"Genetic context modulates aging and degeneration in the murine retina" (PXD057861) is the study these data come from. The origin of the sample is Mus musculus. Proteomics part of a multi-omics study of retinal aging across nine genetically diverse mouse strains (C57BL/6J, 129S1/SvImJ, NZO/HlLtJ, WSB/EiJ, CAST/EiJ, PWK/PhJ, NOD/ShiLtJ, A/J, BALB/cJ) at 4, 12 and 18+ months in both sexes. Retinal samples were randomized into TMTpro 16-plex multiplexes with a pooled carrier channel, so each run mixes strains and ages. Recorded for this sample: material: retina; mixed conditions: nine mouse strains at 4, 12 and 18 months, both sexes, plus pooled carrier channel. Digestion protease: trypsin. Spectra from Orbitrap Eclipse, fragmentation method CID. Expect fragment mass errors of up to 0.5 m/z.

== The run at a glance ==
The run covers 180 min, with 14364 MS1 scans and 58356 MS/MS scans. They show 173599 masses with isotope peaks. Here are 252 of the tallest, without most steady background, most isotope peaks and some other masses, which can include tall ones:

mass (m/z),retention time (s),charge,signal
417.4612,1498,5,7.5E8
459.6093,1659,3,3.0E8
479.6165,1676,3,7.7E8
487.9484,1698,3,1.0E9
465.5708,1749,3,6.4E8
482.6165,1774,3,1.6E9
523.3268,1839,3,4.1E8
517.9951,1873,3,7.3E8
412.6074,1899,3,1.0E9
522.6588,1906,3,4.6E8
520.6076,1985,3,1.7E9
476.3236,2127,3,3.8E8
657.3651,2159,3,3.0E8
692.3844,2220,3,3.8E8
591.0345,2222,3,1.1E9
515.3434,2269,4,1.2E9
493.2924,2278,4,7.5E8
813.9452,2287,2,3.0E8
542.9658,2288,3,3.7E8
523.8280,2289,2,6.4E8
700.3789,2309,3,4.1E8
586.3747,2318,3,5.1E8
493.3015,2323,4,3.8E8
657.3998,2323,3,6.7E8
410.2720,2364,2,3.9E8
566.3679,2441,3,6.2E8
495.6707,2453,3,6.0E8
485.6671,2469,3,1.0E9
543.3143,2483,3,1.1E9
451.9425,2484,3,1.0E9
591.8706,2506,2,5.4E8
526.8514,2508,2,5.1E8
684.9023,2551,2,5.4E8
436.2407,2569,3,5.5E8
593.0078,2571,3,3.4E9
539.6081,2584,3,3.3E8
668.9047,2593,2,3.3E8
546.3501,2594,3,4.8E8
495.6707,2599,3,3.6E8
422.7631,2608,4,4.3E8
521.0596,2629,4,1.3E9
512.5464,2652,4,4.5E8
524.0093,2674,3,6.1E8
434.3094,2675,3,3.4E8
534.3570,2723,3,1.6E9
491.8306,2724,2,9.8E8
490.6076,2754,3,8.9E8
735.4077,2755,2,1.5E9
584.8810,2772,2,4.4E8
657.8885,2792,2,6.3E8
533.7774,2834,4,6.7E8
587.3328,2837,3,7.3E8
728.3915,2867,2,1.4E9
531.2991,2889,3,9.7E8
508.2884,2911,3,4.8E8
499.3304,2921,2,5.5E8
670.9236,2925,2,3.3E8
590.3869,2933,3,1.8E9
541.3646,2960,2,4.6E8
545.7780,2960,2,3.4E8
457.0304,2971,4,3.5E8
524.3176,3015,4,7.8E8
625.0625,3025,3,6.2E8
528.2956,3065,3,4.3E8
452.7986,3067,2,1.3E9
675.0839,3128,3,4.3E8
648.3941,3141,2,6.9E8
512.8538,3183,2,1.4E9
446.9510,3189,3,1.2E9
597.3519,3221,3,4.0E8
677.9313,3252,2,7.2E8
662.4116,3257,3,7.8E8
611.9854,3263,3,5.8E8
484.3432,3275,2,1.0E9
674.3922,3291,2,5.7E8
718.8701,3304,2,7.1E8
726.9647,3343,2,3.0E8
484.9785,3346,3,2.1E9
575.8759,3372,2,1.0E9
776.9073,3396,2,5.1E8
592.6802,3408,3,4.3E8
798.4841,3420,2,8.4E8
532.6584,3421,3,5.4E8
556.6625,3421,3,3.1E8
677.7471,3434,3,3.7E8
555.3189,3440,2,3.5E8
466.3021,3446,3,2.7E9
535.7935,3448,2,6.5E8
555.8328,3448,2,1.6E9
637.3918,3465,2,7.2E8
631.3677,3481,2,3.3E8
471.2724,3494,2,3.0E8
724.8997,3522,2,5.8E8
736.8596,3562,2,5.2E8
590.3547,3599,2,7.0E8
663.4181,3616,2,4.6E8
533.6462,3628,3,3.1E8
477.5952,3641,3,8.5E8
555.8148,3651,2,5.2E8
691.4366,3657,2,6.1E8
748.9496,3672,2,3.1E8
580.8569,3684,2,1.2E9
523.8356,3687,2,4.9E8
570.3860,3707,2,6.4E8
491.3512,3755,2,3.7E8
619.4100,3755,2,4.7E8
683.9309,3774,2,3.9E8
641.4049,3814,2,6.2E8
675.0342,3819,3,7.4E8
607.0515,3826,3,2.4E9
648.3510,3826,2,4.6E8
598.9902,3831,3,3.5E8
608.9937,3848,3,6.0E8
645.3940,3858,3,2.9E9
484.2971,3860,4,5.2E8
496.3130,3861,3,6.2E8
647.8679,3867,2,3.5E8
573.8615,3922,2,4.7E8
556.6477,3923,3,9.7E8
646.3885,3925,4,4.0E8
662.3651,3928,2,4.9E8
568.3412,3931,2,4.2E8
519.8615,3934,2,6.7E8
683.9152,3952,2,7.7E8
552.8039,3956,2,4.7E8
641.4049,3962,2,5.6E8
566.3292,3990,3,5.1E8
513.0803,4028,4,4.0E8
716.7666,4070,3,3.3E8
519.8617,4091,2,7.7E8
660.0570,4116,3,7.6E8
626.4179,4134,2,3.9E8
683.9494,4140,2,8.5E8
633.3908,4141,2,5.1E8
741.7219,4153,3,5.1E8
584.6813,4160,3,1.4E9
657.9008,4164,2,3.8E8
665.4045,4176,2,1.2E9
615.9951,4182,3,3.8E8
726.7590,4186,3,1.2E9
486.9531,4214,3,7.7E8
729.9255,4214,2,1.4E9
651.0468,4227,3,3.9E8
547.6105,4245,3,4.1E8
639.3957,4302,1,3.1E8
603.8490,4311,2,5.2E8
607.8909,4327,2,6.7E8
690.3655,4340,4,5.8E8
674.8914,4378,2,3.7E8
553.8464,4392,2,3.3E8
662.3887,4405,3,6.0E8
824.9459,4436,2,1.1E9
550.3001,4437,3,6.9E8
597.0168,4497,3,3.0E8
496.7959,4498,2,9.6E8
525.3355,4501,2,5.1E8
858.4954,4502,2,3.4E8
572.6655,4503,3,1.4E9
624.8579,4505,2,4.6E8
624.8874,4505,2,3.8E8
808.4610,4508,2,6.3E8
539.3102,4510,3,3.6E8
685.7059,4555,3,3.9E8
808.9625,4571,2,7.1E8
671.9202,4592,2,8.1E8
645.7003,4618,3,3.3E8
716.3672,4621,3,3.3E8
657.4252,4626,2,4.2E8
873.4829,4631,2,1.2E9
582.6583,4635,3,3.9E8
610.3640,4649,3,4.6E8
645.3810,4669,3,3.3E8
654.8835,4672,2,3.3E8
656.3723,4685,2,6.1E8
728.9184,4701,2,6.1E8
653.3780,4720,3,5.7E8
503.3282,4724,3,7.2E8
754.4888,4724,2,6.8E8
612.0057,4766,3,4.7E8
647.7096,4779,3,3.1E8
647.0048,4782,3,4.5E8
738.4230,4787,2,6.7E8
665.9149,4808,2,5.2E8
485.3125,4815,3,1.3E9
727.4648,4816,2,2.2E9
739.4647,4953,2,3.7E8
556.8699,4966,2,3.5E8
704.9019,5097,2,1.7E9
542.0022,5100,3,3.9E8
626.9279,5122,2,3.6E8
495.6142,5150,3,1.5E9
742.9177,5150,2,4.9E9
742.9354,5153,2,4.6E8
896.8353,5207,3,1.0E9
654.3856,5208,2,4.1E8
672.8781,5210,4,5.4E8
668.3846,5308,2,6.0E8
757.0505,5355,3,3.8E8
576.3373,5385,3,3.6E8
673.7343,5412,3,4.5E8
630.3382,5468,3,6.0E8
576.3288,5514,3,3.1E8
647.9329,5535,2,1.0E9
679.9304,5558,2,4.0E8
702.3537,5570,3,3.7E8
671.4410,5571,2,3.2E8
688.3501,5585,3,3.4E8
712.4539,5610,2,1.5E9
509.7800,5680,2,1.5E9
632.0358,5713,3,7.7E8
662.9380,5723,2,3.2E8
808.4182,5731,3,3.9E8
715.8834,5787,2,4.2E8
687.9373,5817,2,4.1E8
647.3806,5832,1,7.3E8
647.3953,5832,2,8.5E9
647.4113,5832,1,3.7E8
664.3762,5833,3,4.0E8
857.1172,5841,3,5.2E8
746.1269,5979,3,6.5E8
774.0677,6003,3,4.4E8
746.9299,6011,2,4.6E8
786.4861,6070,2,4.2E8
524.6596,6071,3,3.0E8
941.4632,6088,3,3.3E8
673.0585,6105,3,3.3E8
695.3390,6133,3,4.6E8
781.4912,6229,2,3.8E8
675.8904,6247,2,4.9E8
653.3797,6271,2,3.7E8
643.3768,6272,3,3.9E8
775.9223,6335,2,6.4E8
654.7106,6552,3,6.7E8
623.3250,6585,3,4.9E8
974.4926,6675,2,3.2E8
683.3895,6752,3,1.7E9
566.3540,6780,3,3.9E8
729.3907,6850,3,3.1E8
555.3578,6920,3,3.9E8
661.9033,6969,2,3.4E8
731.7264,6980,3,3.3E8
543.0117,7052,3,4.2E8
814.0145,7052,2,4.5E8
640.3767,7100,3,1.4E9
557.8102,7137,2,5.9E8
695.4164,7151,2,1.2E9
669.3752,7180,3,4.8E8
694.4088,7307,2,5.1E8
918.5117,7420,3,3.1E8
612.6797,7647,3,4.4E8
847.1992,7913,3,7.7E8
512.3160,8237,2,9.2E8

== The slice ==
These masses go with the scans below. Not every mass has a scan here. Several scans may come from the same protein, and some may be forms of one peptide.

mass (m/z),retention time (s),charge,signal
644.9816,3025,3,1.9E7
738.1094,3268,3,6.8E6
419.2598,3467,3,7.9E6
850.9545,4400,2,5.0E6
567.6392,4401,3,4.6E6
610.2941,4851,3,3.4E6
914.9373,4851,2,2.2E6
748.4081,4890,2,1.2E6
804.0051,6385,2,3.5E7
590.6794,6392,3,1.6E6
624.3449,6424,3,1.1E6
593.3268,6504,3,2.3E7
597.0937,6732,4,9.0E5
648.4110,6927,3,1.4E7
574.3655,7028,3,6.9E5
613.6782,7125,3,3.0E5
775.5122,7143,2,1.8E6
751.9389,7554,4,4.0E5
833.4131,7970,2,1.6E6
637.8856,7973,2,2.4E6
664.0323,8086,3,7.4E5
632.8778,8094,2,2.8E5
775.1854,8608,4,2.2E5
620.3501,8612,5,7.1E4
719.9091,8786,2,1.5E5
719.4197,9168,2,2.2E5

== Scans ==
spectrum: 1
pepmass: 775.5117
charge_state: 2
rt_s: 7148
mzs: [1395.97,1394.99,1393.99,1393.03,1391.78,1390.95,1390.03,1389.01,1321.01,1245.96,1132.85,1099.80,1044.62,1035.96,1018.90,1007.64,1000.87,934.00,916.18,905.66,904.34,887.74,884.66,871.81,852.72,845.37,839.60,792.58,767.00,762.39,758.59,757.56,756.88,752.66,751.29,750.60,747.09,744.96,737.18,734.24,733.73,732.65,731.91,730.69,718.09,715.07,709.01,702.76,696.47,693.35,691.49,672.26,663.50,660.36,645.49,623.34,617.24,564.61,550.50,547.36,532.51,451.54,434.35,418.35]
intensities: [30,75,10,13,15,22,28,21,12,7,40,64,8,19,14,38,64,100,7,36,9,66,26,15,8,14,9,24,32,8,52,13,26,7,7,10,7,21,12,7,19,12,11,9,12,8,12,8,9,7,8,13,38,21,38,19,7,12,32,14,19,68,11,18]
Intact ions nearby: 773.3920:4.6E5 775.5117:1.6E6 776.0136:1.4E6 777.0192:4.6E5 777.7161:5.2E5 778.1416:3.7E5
Candidate: [TMTpro]-LNILEIVK[TMTpro], 0.99
Source protein: GA-binding protein alpha chain (Gabpa, Q00422)
Peak annotations: 451.54: y1+, 887.74: b5+, 1099.80: b7+, 1000.87: b6+, 758.59: b4+, 1132.85: y7+, 663.50: y3+, 645.49: b3+, 905.66: y5+, 550.50: y2+, 767.00: precursor-H2O++, 792.58: y4+, 532.51: b2+ or y2-H2O+, 418.35: b1+, 1018.90: y6+, 434.35: y1-NH3+

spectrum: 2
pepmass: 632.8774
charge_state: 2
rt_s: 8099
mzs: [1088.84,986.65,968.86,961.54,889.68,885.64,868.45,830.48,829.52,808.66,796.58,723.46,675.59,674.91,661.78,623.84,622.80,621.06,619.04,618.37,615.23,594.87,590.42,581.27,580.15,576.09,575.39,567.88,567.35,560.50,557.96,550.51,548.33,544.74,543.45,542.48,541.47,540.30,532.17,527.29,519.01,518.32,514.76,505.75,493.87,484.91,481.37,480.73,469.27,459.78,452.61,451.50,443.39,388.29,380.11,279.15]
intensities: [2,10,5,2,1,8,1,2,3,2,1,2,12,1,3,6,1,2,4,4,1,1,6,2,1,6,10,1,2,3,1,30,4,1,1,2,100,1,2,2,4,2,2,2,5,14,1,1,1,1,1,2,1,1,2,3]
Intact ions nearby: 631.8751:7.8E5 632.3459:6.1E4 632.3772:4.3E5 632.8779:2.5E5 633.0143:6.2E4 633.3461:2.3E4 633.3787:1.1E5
Candidate: [TMTpro]-ALGEPITLF, 0.60
Source protein: U4/U6 small nuclear ribonucleoprotein Prp4 (Prpf4, Q9DAW6), if the peptide is right
Peak annotations: 675.59: b4+, 986.65: b7+, 885.64: b6+, 590.42: y5+, 623.84: precursor-H2O++, 279.15: y2+, 518.32: a3+, 380.11: y3+

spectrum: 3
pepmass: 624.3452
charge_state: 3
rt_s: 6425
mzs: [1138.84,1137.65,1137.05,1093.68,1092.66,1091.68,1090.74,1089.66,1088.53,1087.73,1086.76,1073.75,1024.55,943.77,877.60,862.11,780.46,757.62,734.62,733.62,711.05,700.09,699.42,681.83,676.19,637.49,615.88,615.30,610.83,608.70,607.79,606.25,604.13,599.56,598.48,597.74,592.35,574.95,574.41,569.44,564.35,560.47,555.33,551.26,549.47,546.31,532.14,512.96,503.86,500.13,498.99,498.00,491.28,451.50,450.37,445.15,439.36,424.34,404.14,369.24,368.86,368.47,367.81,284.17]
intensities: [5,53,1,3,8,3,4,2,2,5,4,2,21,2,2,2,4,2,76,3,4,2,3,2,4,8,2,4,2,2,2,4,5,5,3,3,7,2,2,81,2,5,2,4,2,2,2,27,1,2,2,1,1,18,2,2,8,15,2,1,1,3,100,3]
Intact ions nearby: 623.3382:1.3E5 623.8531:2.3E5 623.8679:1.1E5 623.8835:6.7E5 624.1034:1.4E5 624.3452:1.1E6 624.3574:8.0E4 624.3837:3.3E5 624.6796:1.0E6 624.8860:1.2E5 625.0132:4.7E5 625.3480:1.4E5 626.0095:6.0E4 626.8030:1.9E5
Candidate: [TMTpro]-GSTDDPFLPWK[TMTpro], 0.99
Source protein: Serine hydrolase RBBP9 (Rbbp9, O88851)
Peak annotations: 367.81: y3++, 569.44: b8++, 734.62: y3+, 1137.65: b8+, 512.96: b7++, 1024.55: b7+, 451.50: y1+, 424.34: y4++, 637.49: y2+, 439.36: b6++, 560.47: b8-H2O++, 604.13: y7++, 1138.84: b8+ isotope, 780.46: b5+, 711.05: b10++

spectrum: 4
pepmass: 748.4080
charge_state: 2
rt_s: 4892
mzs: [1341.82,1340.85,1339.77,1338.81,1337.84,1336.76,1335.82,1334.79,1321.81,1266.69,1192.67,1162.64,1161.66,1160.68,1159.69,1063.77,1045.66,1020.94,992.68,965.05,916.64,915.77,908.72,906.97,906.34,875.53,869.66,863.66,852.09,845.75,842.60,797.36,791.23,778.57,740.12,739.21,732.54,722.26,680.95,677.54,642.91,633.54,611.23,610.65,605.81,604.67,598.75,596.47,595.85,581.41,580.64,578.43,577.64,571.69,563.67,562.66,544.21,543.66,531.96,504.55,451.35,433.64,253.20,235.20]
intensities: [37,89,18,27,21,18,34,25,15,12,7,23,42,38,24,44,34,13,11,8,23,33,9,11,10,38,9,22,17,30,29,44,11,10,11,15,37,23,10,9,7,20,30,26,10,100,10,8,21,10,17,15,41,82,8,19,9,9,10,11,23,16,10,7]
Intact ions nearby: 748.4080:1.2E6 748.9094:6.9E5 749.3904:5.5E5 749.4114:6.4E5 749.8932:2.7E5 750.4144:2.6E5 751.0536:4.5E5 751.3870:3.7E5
Candidate: [TMTpro]-QAEVLAEFER, 0.99
Source protein: U4/U6 small nuclear ribonucleoprotein Prp4 (Prpf4, Q9DAW6)
Peak annotations: 1063.77: y9+, 732.54: b4+, 1045.66: b7+, 845.75: b5+, 451.35: y3+, 863.66: y7+, 633.54: b3+, 1321.81: b9+, 504.55: b2+, 992.68: y8+, 1192.67: b8+

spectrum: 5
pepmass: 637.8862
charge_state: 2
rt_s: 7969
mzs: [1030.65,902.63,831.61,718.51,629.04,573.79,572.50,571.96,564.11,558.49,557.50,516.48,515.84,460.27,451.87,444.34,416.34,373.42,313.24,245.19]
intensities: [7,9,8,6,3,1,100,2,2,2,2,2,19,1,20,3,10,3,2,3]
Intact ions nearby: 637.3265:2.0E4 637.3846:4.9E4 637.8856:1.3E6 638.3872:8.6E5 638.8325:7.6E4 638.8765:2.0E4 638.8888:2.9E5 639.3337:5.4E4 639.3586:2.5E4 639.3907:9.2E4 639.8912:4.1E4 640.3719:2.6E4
Candidate: [TMTpro]-DNALLAQLI, 0.99
Source protein: Syntaxin-binding protein 1 (Stxbp1, O08599)
Peak annotations: 902.63: b6+, 831.61: b5+, 1030.65: b7+, 718.51: b4+, 629.04: precursor-H2O++, 444.34: y4+, 373.42: y3+, 245.19: y2+, 516.48: b2-H2O+, 557.50: y5+

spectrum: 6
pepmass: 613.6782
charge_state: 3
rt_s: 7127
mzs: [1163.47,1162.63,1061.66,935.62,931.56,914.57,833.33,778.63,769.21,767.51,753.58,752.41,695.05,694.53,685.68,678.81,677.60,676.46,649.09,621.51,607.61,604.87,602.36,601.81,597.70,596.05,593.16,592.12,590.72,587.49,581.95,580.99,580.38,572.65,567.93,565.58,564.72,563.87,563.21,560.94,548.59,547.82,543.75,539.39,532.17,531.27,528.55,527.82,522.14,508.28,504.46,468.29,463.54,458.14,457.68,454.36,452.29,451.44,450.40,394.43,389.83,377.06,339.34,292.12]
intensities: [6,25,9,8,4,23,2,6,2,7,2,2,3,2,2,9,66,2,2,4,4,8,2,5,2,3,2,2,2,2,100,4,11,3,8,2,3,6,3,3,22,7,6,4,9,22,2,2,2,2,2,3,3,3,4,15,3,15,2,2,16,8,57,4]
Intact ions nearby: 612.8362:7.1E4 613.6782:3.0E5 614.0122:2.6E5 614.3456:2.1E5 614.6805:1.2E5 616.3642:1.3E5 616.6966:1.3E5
Candidate: [TMTpro]-SFDLFFTPEK[TMTpro], 0.99
Source protein: Ubiquitin carboxyl-terminal hydrolase 29 (Usp29, Q9ES63)
Peak annotations: 581.95: b7++, 677.60: y3+, 339.34: y3++, 1162.63: b7+, 914.57: b5+, 531.27: b6++, 389.83: y4++, 451.44: y1+, 454.36: y5-H2O++, 580.38: y2+, 1061.66: b6+, 767.51: b4+, 778.63: y4+, 1163.47: b7+ isotope, 539.39: b2+, 463.54: y5++, 695.05: b9++, 452.29: y1+ isotope

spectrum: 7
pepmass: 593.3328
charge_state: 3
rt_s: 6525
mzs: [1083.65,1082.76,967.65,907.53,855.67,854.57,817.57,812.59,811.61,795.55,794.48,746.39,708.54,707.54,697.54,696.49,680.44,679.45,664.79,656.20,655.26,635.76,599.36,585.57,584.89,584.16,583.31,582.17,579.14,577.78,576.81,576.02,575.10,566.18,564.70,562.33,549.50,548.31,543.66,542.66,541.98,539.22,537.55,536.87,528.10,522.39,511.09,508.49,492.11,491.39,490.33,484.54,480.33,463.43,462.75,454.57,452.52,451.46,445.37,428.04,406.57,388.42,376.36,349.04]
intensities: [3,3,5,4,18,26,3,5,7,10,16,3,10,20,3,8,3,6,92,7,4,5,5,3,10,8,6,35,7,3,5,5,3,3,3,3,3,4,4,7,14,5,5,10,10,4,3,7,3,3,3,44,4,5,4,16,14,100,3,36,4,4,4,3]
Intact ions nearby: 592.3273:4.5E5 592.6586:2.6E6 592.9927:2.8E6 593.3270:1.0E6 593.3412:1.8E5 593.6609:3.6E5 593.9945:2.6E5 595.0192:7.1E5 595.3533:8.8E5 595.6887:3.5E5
Candidate: [TMTpro]-ASMLFLDNMK[TMTpro], 0.99
Source protein: Protein FAM151B (Fam151b, D3YUE4)
Peak annotations: 451.46: y1+, 664.79: b9++, 484.54: b6++, 428.04: b5++, 854.57: b5+, 707.54: b4+, 855.67: b5+ isotope, 794.48: y4-NH3+, 541.98: b7++, 452.52: y1+ isotope, 708.54: b4+ isotope, 795.55: y4-NH3+ isotope, 696.49: y3+, 584.16: y7-H2O++, 811.61: y4+, 463.43: b2+, 967.65: b6+, 376.36: b1+, 697.54: y3+ isotope, 445.37: b2-H2O+, 1082.76: b7+

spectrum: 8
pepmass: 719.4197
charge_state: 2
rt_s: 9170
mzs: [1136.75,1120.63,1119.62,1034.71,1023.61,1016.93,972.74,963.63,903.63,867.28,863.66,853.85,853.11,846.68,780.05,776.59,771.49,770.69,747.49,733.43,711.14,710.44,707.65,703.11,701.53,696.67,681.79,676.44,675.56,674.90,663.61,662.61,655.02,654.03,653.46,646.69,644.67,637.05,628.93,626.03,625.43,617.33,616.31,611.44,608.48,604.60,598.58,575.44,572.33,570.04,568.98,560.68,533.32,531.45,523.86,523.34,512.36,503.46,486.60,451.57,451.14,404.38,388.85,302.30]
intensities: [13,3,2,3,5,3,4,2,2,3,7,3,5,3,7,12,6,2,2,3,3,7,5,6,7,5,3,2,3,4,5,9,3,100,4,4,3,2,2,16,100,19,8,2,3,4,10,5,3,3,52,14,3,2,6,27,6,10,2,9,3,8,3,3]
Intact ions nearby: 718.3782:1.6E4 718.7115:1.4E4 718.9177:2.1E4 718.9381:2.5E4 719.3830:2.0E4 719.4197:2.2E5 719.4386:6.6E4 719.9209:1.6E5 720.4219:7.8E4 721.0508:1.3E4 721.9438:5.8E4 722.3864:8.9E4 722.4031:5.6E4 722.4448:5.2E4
Candidate: [TMTpro]-VSTALSC[Carbamidomethyl]LLGL, 0.90
Source protein: RNA 3'-terminal phosphate cyclase (RtcA, Q9D7H3)
Peak annotations: 1136.75: b8+, 776.59: b5+, 662.61: y6+, 404.38: b1+, 863.66: b6+, 1023.61: b7+, 575.44: y5+, 302.30: y3+, 1034.71: y10+

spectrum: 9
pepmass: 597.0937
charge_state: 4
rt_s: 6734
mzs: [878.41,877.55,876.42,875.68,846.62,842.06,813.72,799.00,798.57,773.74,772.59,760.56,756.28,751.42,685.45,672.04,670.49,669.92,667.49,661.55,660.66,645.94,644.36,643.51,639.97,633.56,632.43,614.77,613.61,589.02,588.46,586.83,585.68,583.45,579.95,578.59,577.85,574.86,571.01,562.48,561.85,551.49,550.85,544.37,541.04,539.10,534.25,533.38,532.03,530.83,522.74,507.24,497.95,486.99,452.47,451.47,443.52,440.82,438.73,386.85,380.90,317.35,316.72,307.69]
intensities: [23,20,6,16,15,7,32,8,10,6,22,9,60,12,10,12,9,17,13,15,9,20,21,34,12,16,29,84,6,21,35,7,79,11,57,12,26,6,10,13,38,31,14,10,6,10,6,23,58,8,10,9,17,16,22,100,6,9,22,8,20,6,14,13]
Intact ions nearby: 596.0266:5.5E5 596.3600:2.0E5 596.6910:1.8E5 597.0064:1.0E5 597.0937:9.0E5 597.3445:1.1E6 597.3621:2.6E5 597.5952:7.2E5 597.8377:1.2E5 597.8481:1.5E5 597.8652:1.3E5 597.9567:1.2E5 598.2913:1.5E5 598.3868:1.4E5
Candidate: [TMTpro]-DLVQDPSLLGGTISAYK[TMTpro], 0.99
Source protein: Gephyrin (Gphn, Q8BUV3)
Peak annotations: 451.47: y1+, 614.77: y2+, 756.28: y12++, 643.51: b9++, 813.72: y13++, 632.43: b3+, 533.38: b2+, 772.59: y4+, 452.47: y1+ isotope, 877.55: y14++ or b15-H2O++, 633.56: b3+ isotope, 875.68: b5+, 550.85: y8++, 667.49: y3-H2O+, 672.04: b10++, 685.45: y3+, 760.56: b4+, 386.85: y4++, 842.06: b14-H2O++, 534.25: b2+ isotope, 773.74: y4+ isotope, 443.52: y5++

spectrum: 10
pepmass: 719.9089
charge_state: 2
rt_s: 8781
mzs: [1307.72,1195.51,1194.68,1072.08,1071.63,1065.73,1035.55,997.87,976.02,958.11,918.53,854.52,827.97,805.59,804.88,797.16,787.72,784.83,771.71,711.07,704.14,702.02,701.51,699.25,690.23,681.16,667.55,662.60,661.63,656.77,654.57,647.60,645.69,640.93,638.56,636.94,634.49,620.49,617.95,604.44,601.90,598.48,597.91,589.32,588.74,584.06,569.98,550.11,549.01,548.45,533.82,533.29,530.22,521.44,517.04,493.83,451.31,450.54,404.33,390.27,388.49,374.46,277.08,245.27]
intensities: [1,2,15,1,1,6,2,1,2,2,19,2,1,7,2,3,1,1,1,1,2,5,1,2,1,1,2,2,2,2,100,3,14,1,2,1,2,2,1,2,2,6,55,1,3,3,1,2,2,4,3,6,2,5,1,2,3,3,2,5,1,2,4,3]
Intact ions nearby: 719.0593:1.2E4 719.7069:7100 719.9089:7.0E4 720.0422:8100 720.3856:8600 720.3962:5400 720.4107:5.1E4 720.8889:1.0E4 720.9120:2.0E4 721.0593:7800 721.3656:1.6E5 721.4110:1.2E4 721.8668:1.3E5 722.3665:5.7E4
Candidate: [TMTpro]-VDQGTLFELI, 0.99
Source protein: S-phase kinase-associated protein 1 (Skp1, Q9WTX5)
Peak annotations: 918.53: b6+, 1194.68: b8+, 805.59: b5+, 1065.73: b7+, 521.44: y4+, 245.27: y2+, 647.60: b3+, 374.46: y3+, 1195.51: b8+ isotope

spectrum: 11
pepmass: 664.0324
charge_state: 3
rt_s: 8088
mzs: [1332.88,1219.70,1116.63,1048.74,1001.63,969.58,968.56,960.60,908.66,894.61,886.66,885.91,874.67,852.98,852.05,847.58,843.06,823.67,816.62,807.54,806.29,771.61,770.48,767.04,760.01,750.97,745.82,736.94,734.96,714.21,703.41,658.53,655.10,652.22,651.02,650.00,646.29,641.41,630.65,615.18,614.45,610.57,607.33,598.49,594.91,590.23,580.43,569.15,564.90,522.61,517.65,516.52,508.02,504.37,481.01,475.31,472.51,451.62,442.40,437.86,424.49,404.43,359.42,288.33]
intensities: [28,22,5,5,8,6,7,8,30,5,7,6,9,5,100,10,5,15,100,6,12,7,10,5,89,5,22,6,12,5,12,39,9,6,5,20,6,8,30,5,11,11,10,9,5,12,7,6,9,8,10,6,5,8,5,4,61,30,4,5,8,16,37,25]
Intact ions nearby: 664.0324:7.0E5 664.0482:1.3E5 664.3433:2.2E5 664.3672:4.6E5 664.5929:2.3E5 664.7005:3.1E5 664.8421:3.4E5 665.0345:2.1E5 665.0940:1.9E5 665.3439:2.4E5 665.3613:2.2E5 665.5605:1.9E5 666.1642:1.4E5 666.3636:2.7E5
Candidate: [TMTpro]-VLLDEDDDLWIALR, 0.99
Source protein: Syntaxin-binding protein 1 (Stxbp1, O08599)
Peak annotations: 816.62: b11++, 852.05: b12++, 760.01: b10++, 472.51: y4+, 658.53: y5+, 359.42: y3+, 630.65: b3+, 908.66: b13++, 1332.88: b9+, 288.33: y2+, 1219.70: b8+, 404.43: b1+, 610.57: b8++, 614.45: y10-H2O++, 517.65: b2+, 874.67: b5+, 1001.63: y8+, 886.66: y7+, 807.54: b11-H2O++, 843.06: b12-H2O++, 1116.63: y9+

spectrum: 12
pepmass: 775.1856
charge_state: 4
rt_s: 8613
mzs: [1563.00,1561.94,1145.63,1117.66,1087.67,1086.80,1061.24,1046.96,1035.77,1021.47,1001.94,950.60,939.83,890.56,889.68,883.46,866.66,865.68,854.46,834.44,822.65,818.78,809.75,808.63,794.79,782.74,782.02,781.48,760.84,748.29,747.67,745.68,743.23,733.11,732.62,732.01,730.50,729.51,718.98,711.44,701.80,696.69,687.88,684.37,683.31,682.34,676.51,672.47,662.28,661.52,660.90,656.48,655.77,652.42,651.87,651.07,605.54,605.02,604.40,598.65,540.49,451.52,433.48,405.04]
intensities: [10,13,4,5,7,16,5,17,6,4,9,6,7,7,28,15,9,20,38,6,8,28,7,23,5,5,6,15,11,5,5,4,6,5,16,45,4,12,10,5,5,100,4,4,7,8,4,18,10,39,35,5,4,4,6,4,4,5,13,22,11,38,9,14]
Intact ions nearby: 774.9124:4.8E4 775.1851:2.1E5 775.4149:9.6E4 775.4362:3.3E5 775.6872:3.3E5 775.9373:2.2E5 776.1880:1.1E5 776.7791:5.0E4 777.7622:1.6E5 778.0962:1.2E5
Candidate: [TMTpro]-QEIFQEQLAAVPEFQGLGPLFK[TMTpro], 0.99
Source protein: Coatomer subunit gamma-1 (Copg1, Q9QZE5)
Peak annotations: 696.69: b9++, 732.01: b10++, 451.52: y1+, 854.46: y13++, 660.90: b8++, 818.78: y12++, 889.68: y14++, 808.63: y4+, 598.65: y2+, 865.68: y5+, 781.48: b11++, 405.04: y4++, 1561.94: b11+, 604.40: b7++, 540.49: b6++, 1563.00: b11+ isotope, 433.48: b1+ or y5++, 866.66: y5+ isotope, 822.65: b4+, 809.75: y4+ isotope, 1035.77: y7+, 950.60: b5+

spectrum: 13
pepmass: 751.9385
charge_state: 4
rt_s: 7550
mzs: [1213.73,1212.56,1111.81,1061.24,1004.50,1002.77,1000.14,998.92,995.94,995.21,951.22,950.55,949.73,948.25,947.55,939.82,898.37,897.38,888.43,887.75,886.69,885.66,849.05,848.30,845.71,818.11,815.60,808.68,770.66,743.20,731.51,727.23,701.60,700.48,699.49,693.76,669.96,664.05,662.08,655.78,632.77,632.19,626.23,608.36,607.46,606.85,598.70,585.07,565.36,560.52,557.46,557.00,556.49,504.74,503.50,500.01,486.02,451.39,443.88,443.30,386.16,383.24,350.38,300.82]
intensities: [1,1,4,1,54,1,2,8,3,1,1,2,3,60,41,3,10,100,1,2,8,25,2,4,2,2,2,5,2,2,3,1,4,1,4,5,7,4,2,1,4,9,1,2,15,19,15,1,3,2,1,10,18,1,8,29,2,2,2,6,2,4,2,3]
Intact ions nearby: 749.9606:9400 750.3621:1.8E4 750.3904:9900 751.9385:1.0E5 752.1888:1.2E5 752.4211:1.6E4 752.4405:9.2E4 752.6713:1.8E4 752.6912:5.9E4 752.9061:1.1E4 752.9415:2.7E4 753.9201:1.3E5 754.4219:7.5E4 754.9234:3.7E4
Candidate: [TMTpro]-VVPVADIITPNQFEAELLSGRK[TMTpro], 0.99
Source protein: Pyridoxal kinase (Pdxk, Q8K183)
Peak annotations: 897.38: y13++, 1004.50: y15++, 947.55: y14++, 500.01: b7++, 885.66: b6+, 556.49: b8++, 598.70: y13+++, 607.46: y2+, 632.19: y14+++, 503.50: b2+, 998.92: b7+, 886.69: b6+ isotope, 669.96: y15+++, 1111.81: b8+, 699.49: b4+, 608.36: y2+ isotope, 700.48: b4+ isotope

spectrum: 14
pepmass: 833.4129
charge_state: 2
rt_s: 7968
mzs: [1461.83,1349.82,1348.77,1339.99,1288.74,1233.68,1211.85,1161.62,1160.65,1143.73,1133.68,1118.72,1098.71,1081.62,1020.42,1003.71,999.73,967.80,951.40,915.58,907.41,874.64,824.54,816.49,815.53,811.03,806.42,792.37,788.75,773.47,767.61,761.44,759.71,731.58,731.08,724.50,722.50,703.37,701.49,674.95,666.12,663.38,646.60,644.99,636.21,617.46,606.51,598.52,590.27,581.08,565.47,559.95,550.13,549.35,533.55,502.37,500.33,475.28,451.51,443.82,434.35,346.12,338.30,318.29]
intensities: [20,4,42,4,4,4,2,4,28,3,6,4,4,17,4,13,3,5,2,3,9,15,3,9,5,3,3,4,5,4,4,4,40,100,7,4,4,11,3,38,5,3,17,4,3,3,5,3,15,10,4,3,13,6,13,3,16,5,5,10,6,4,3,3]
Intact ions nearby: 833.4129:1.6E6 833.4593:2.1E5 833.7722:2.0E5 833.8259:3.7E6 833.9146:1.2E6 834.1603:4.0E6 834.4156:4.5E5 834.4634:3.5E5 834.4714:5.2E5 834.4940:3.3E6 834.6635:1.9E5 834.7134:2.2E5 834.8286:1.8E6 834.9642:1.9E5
Candidate: [TMTpro]-EVLLDEDDDLW, 0.99
Source protein: Syntaxin-binding protein 1 (Stxbp1, O08599)
Peak annotations: 731.58: a4+, 1348.77: b9+, 759.71: b4+, 1461.83: b10+, 646.60: b3+, 874.64: b5+, 1003.71: b6+, 533.55: b2+, 907.41: y7+, 1133.68: y9+, 434.35: b1+, 1118.72: b7+, 1233.68: b8+, 792.37: y6+, 1349.82: b9+ isotope, 318.29: y2+, 824.54: precursor-H2O++, 663.38: y5+

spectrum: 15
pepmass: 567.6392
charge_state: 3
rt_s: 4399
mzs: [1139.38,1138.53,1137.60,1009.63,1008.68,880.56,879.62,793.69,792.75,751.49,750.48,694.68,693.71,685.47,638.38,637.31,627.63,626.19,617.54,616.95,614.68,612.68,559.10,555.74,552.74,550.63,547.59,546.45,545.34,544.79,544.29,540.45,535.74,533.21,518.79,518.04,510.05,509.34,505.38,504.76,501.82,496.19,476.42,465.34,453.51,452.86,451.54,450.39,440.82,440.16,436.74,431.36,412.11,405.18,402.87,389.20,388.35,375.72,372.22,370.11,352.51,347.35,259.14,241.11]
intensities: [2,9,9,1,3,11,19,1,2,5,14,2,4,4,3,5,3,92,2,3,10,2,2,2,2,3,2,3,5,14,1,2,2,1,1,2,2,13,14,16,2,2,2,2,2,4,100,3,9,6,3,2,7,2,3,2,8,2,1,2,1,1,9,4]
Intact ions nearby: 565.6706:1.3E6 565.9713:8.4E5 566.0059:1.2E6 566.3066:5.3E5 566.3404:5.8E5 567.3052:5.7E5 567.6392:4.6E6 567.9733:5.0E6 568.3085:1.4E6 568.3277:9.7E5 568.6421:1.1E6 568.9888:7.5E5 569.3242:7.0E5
Candidate: [TMTpro]-C[Carbamidomethyl]GDLEEELK[TMTpro], 0.90; else [TMTpro]-EMEEQGEIK[TMTpro], 0.05
Peak annotations (best match): 451.54: y1+, 626.19: b8++, 879.62: b5+, 504.76: b6++, 750.48: b4+, 880.56: b5+ isotope, 1137.60: b7+, 412.11: y4++, 751.49: b4+ isotope, 637.31: b3+, 693.71: y3+, 1008.68: b6+, 616.95: b8-H2O++, 638.38: b3+ isotope, 476.42: y5++, 1009.63: b6+ isotope

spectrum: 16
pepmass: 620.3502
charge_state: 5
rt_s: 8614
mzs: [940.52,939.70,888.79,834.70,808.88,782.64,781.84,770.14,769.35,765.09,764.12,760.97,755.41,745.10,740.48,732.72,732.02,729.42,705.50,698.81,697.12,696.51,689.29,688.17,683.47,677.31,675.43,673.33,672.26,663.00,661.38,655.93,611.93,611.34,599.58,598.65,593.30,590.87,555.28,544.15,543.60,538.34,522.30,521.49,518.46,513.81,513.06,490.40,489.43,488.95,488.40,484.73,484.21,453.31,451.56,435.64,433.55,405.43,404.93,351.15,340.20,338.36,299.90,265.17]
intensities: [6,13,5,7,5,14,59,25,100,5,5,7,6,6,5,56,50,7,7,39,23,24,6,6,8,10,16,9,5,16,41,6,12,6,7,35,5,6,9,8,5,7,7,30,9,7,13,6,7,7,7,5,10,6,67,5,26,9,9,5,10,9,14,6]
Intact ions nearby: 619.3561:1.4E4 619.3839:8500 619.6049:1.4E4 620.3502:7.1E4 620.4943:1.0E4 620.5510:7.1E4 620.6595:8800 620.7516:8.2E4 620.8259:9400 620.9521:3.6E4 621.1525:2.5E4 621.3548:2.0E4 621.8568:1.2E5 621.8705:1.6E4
The same neutral mass as scan 12, at another charge and at about the same time. The peaks in common include scan 12's b11++, y1+, y2+, y4+ and y4++.
Candidate: [TMTpro]-QEIFQEQLAAVPEFQGLGPLFK[TMTpro], 0.90
Source protein: Coatomer subunit gamma-1 (Copg1, Q9QZE5)
Peak annotations: 769.35: y11++, 451.56: y1+, 781.84: b11++, 598.65: y2+, 433.55: b1+ or y1-H2O+, 675.43: b3+, 299.90: y2++, 404.93: y4++, 518.46: y7++, 405.43: a1+, 599.58: y2+ isotope, 808.88: y4+

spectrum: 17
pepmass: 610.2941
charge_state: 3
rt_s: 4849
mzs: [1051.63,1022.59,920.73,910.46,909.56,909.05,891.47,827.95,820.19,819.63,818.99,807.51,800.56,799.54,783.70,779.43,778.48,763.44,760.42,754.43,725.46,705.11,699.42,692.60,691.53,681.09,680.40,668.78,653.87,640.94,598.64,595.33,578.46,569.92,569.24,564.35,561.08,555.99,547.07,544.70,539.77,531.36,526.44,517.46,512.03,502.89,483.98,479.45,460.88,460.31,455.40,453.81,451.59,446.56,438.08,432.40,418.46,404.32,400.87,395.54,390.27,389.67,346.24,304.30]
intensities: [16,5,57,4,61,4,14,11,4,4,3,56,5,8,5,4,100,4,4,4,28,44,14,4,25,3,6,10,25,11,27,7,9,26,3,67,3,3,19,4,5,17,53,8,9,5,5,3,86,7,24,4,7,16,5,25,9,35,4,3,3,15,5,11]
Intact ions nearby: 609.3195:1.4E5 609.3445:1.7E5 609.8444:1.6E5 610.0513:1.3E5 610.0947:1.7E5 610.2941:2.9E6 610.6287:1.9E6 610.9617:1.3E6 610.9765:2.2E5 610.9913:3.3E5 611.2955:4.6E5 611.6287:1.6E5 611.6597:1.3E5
Candidate: [TMTpro]-LC[Carbamidomethyl]NDLMSC[Carbamidomethyl]VQER, 0.99
Source protein: Protein kinase C and casein kinase substrate in neurons protein 1 (Pacsin1, Q61644)
Peak annotations: 778.48: y6+, 460.88: b5++, 909.56: y7+, 920.73: b5+, 807.51: b4+, 526.44: b6++, 404.32: b4++, 432.40: y3+, 691.53: y5+, 455.40: y7++, 531.36: y4+, 446.56: y7-H2O++, 1051.63: b6+, 389.67: y6++, 699.42: b9++, 891.47: y7-H2O+, 640.94: b8-H2O++, 304.30: y2+, 827.95: b11++, 418.46: b1+, 512.03: y8++, 578.46: b2+, 346.24: y5++, 1022.59: y8+, 779.43: y6+ isotope, 910.46: y7+ isotope, 763.44: b10++, 760.42: y6-H2O+, 818.99: b11-H2O++

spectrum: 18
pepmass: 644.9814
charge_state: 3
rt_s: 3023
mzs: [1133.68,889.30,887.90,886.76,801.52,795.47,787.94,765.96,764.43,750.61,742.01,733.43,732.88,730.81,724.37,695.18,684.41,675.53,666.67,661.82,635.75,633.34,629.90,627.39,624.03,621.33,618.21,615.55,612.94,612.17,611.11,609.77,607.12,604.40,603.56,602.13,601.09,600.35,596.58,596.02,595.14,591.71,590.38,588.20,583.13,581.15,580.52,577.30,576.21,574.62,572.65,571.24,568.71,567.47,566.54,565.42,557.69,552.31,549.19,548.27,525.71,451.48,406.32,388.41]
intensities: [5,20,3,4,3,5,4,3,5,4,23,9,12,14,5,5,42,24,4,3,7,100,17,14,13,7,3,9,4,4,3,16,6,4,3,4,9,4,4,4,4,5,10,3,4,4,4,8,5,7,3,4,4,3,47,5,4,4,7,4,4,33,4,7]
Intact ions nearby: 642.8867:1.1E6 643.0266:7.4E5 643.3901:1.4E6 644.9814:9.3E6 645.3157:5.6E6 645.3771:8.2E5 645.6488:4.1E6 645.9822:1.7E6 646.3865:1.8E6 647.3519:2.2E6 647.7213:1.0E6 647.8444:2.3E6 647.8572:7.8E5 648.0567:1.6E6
Candidate: unknown

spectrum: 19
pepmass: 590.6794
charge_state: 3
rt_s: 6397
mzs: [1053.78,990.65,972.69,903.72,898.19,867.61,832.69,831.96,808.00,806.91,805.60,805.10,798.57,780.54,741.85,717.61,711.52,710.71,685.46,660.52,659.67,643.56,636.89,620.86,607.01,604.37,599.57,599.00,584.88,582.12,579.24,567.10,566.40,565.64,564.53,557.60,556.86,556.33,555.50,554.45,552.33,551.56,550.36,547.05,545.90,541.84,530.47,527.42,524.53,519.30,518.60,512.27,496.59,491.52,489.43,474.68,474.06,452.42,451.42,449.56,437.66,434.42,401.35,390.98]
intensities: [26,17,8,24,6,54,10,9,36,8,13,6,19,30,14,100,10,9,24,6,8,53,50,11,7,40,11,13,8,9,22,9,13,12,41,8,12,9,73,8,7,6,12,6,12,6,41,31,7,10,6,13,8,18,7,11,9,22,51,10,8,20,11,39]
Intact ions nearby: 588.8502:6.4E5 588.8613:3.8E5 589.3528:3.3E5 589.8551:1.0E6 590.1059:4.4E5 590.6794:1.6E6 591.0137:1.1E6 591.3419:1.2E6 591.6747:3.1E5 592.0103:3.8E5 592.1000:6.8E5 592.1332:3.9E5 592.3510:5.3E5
Candidate: [TMTpro]-GEILWSHLELLR, 0.99
Source protein: GA-binding protein alpha chain (Gabpa, Q00422)
Peak annotations: 717.61: b4+, 555.50: b7-H2O++, 867.61: y7+, 643.56: y5+, 564.53: b7++, 530.47: y4+, 604.37: b3+, 390.98: y6++, 527.42: y8++, 780.54: y6+, 1053.78: y8+, 903.72: b5+, 685.46: b9++, 434.42: y7++, 798.57: b11++, 491.52: b2+, 990.65: b6+, 620.86: b8++, 401.35: y3+, 972.69: b6-H2O+, 584.88: precursor-H2O+++, 518.60: y8-H2O++

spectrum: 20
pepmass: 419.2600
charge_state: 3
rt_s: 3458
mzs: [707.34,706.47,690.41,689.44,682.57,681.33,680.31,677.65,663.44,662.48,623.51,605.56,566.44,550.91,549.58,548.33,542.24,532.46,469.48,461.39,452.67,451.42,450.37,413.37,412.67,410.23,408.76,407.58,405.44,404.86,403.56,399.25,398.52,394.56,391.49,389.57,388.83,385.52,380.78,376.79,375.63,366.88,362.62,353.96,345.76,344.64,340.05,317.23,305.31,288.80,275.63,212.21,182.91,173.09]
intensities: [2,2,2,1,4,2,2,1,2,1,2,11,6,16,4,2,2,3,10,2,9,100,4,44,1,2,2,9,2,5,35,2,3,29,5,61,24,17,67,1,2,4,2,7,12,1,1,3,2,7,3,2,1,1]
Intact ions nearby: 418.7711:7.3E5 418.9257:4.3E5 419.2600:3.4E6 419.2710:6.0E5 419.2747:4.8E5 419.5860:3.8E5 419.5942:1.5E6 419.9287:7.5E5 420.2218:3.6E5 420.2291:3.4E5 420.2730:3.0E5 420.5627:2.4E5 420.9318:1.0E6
Candidate: [TMTpro]-FPAGGAK[TMTpro], 0.85
Source protein: Uncharacterized protein (4632427I20Rik, Q3V1I2)
Peak annotations: 451.42: y1+, 413.37: precursor-H2O+++, 403.56: b6++, 394.56: b6-H2O++ or y6-NH3++, 549.58: b2+

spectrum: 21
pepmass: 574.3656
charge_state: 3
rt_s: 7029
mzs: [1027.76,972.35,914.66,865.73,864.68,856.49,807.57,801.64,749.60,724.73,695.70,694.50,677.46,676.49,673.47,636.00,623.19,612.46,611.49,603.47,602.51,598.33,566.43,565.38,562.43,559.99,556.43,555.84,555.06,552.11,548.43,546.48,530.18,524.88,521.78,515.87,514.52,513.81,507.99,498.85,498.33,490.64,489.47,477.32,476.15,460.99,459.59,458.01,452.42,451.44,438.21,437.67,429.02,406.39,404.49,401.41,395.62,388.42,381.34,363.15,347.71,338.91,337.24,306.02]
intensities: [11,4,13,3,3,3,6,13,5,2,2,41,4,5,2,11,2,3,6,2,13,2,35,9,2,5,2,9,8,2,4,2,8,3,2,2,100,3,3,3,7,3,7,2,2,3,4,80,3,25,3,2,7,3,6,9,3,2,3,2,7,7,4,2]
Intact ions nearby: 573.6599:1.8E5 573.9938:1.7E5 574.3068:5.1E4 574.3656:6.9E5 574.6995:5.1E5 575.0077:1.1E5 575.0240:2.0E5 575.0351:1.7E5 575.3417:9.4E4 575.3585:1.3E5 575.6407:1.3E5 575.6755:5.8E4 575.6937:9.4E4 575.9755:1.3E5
Candidate: [TMTpro]-ALLAQLIQDK[TMTpro], 0.99
Source protein: Syntaxin-binding protein 1 (Stxbp1, O08599)
Peak annotations: 514.52: b7++, 458.01: b6++, 694.50: y3+, 566.43: y2+, 451.44: y1+, 602.51: b3+, 801.64: b5+, 914.66: b6+, 636.00: b9++, 1027.76: b7+, 401.41: b5++, 489.47: b2+, 807.57: y4+, 676.49: y3-H2O+, 548.43: y2-H2O+, 452.42: y1+ isotope, 524.88: y6++, 490.64: b2+ isotope, 460.99: y5++, 603.47: b3+ isotope

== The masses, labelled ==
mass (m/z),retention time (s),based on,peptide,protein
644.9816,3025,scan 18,unassigned,-
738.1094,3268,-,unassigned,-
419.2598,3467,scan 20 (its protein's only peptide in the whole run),[TMTpro]-FPAGGAK[TMTpro],Uncharacterized protein (Q3V1I2) (rests on one peptide)
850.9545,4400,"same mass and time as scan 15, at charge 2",[TMTpro]-C[Carbamidomethyl]GDLEEELK[TMTpro],-
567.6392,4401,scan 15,[TMTpro]-C[Carbamidomethyl]GDLEEELK[TMTpro],-
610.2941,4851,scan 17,[TMTpro]-LC[Carbamidomethyl]NDLMSC[Carbamidomethyl]VQER,Pacsin1
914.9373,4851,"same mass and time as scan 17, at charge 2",[TMTpro]-LC[Carbamidomethyl]NDLMSC[Carbamidomethyl]VQER,Pacsin1
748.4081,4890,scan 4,[TMTpro]-QAEVLAEFER,Prpf4
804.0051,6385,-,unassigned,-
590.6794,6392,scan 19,[TMTpro]-GEILWSHLELLR,Gabpa
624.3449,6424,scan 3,[TMTpro]-GSTDDPFLPWK[TMTpro],Rbbp9
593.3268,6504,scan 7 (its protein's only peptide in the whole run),[TMTpro]-ASMLFLDNMK[TMTpro],Fam151b (rests on one peptide)
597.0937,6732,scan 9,[TMTpro]-DLVQDPSLLGGTISAYK[TMTpro],Gphn
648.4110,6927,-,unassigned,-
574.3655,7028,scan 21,[TMTpro]-ALLAQLIQDK[TMTpro],Stxbp1
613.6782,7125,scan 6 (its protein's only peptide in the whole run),[TMTpro]-SFDLFFTPEK[TMTpro],Usp29 (rests on one peptide)
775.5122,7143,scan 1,[TMTpro]-LNILEIVK[TMTpro],Gabpa
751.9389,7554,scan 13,[TMTpro]-VVPVADIITPNQFEAELLSGRK[TMTpro],Pdxk
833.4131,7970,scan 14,[TMTpro]-EVLLDEDDDLW,Stxbp1
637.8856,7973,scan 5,[TMTpro]-DNALLAQLI,Stxbp1
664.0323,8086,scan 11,[TMTpro]-VLLDEDDDLWIALR,Stxbp1
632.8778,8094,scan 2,[TMTpro]-ALGEPITLF (uncertain),"Prpf4, if the peptide is right"
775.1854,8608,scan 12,[TMTpro]-QEIFQEQLAAVPEFQGLGPLFK[TMTpro],Copg1
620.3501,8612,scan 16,[TMTpro]-QEIFQEQLAAVPEFQGLGPLFK[TMTpro],Copg1
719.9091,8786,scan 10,[TMTpro]-VDQGTLFELI,Skp1
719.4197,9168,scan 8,[TMTpro]-VSTALSC[Carbamidomethyl]LLGL,RtcA

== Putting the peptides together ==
- Scans 1 and 19: 2 peptides of GA-binding protein alpha chain (Gabpa, Q00422). These scans cover residues 108-115 and 237-248 of its 454 residues.
- Scans 5, 11, 14 and 21: 4 peptides of Syntaxin-binding protein 1 (Stxbp1, O08599). These scans cover residues 197-208 and 278-292 of its 594 residues.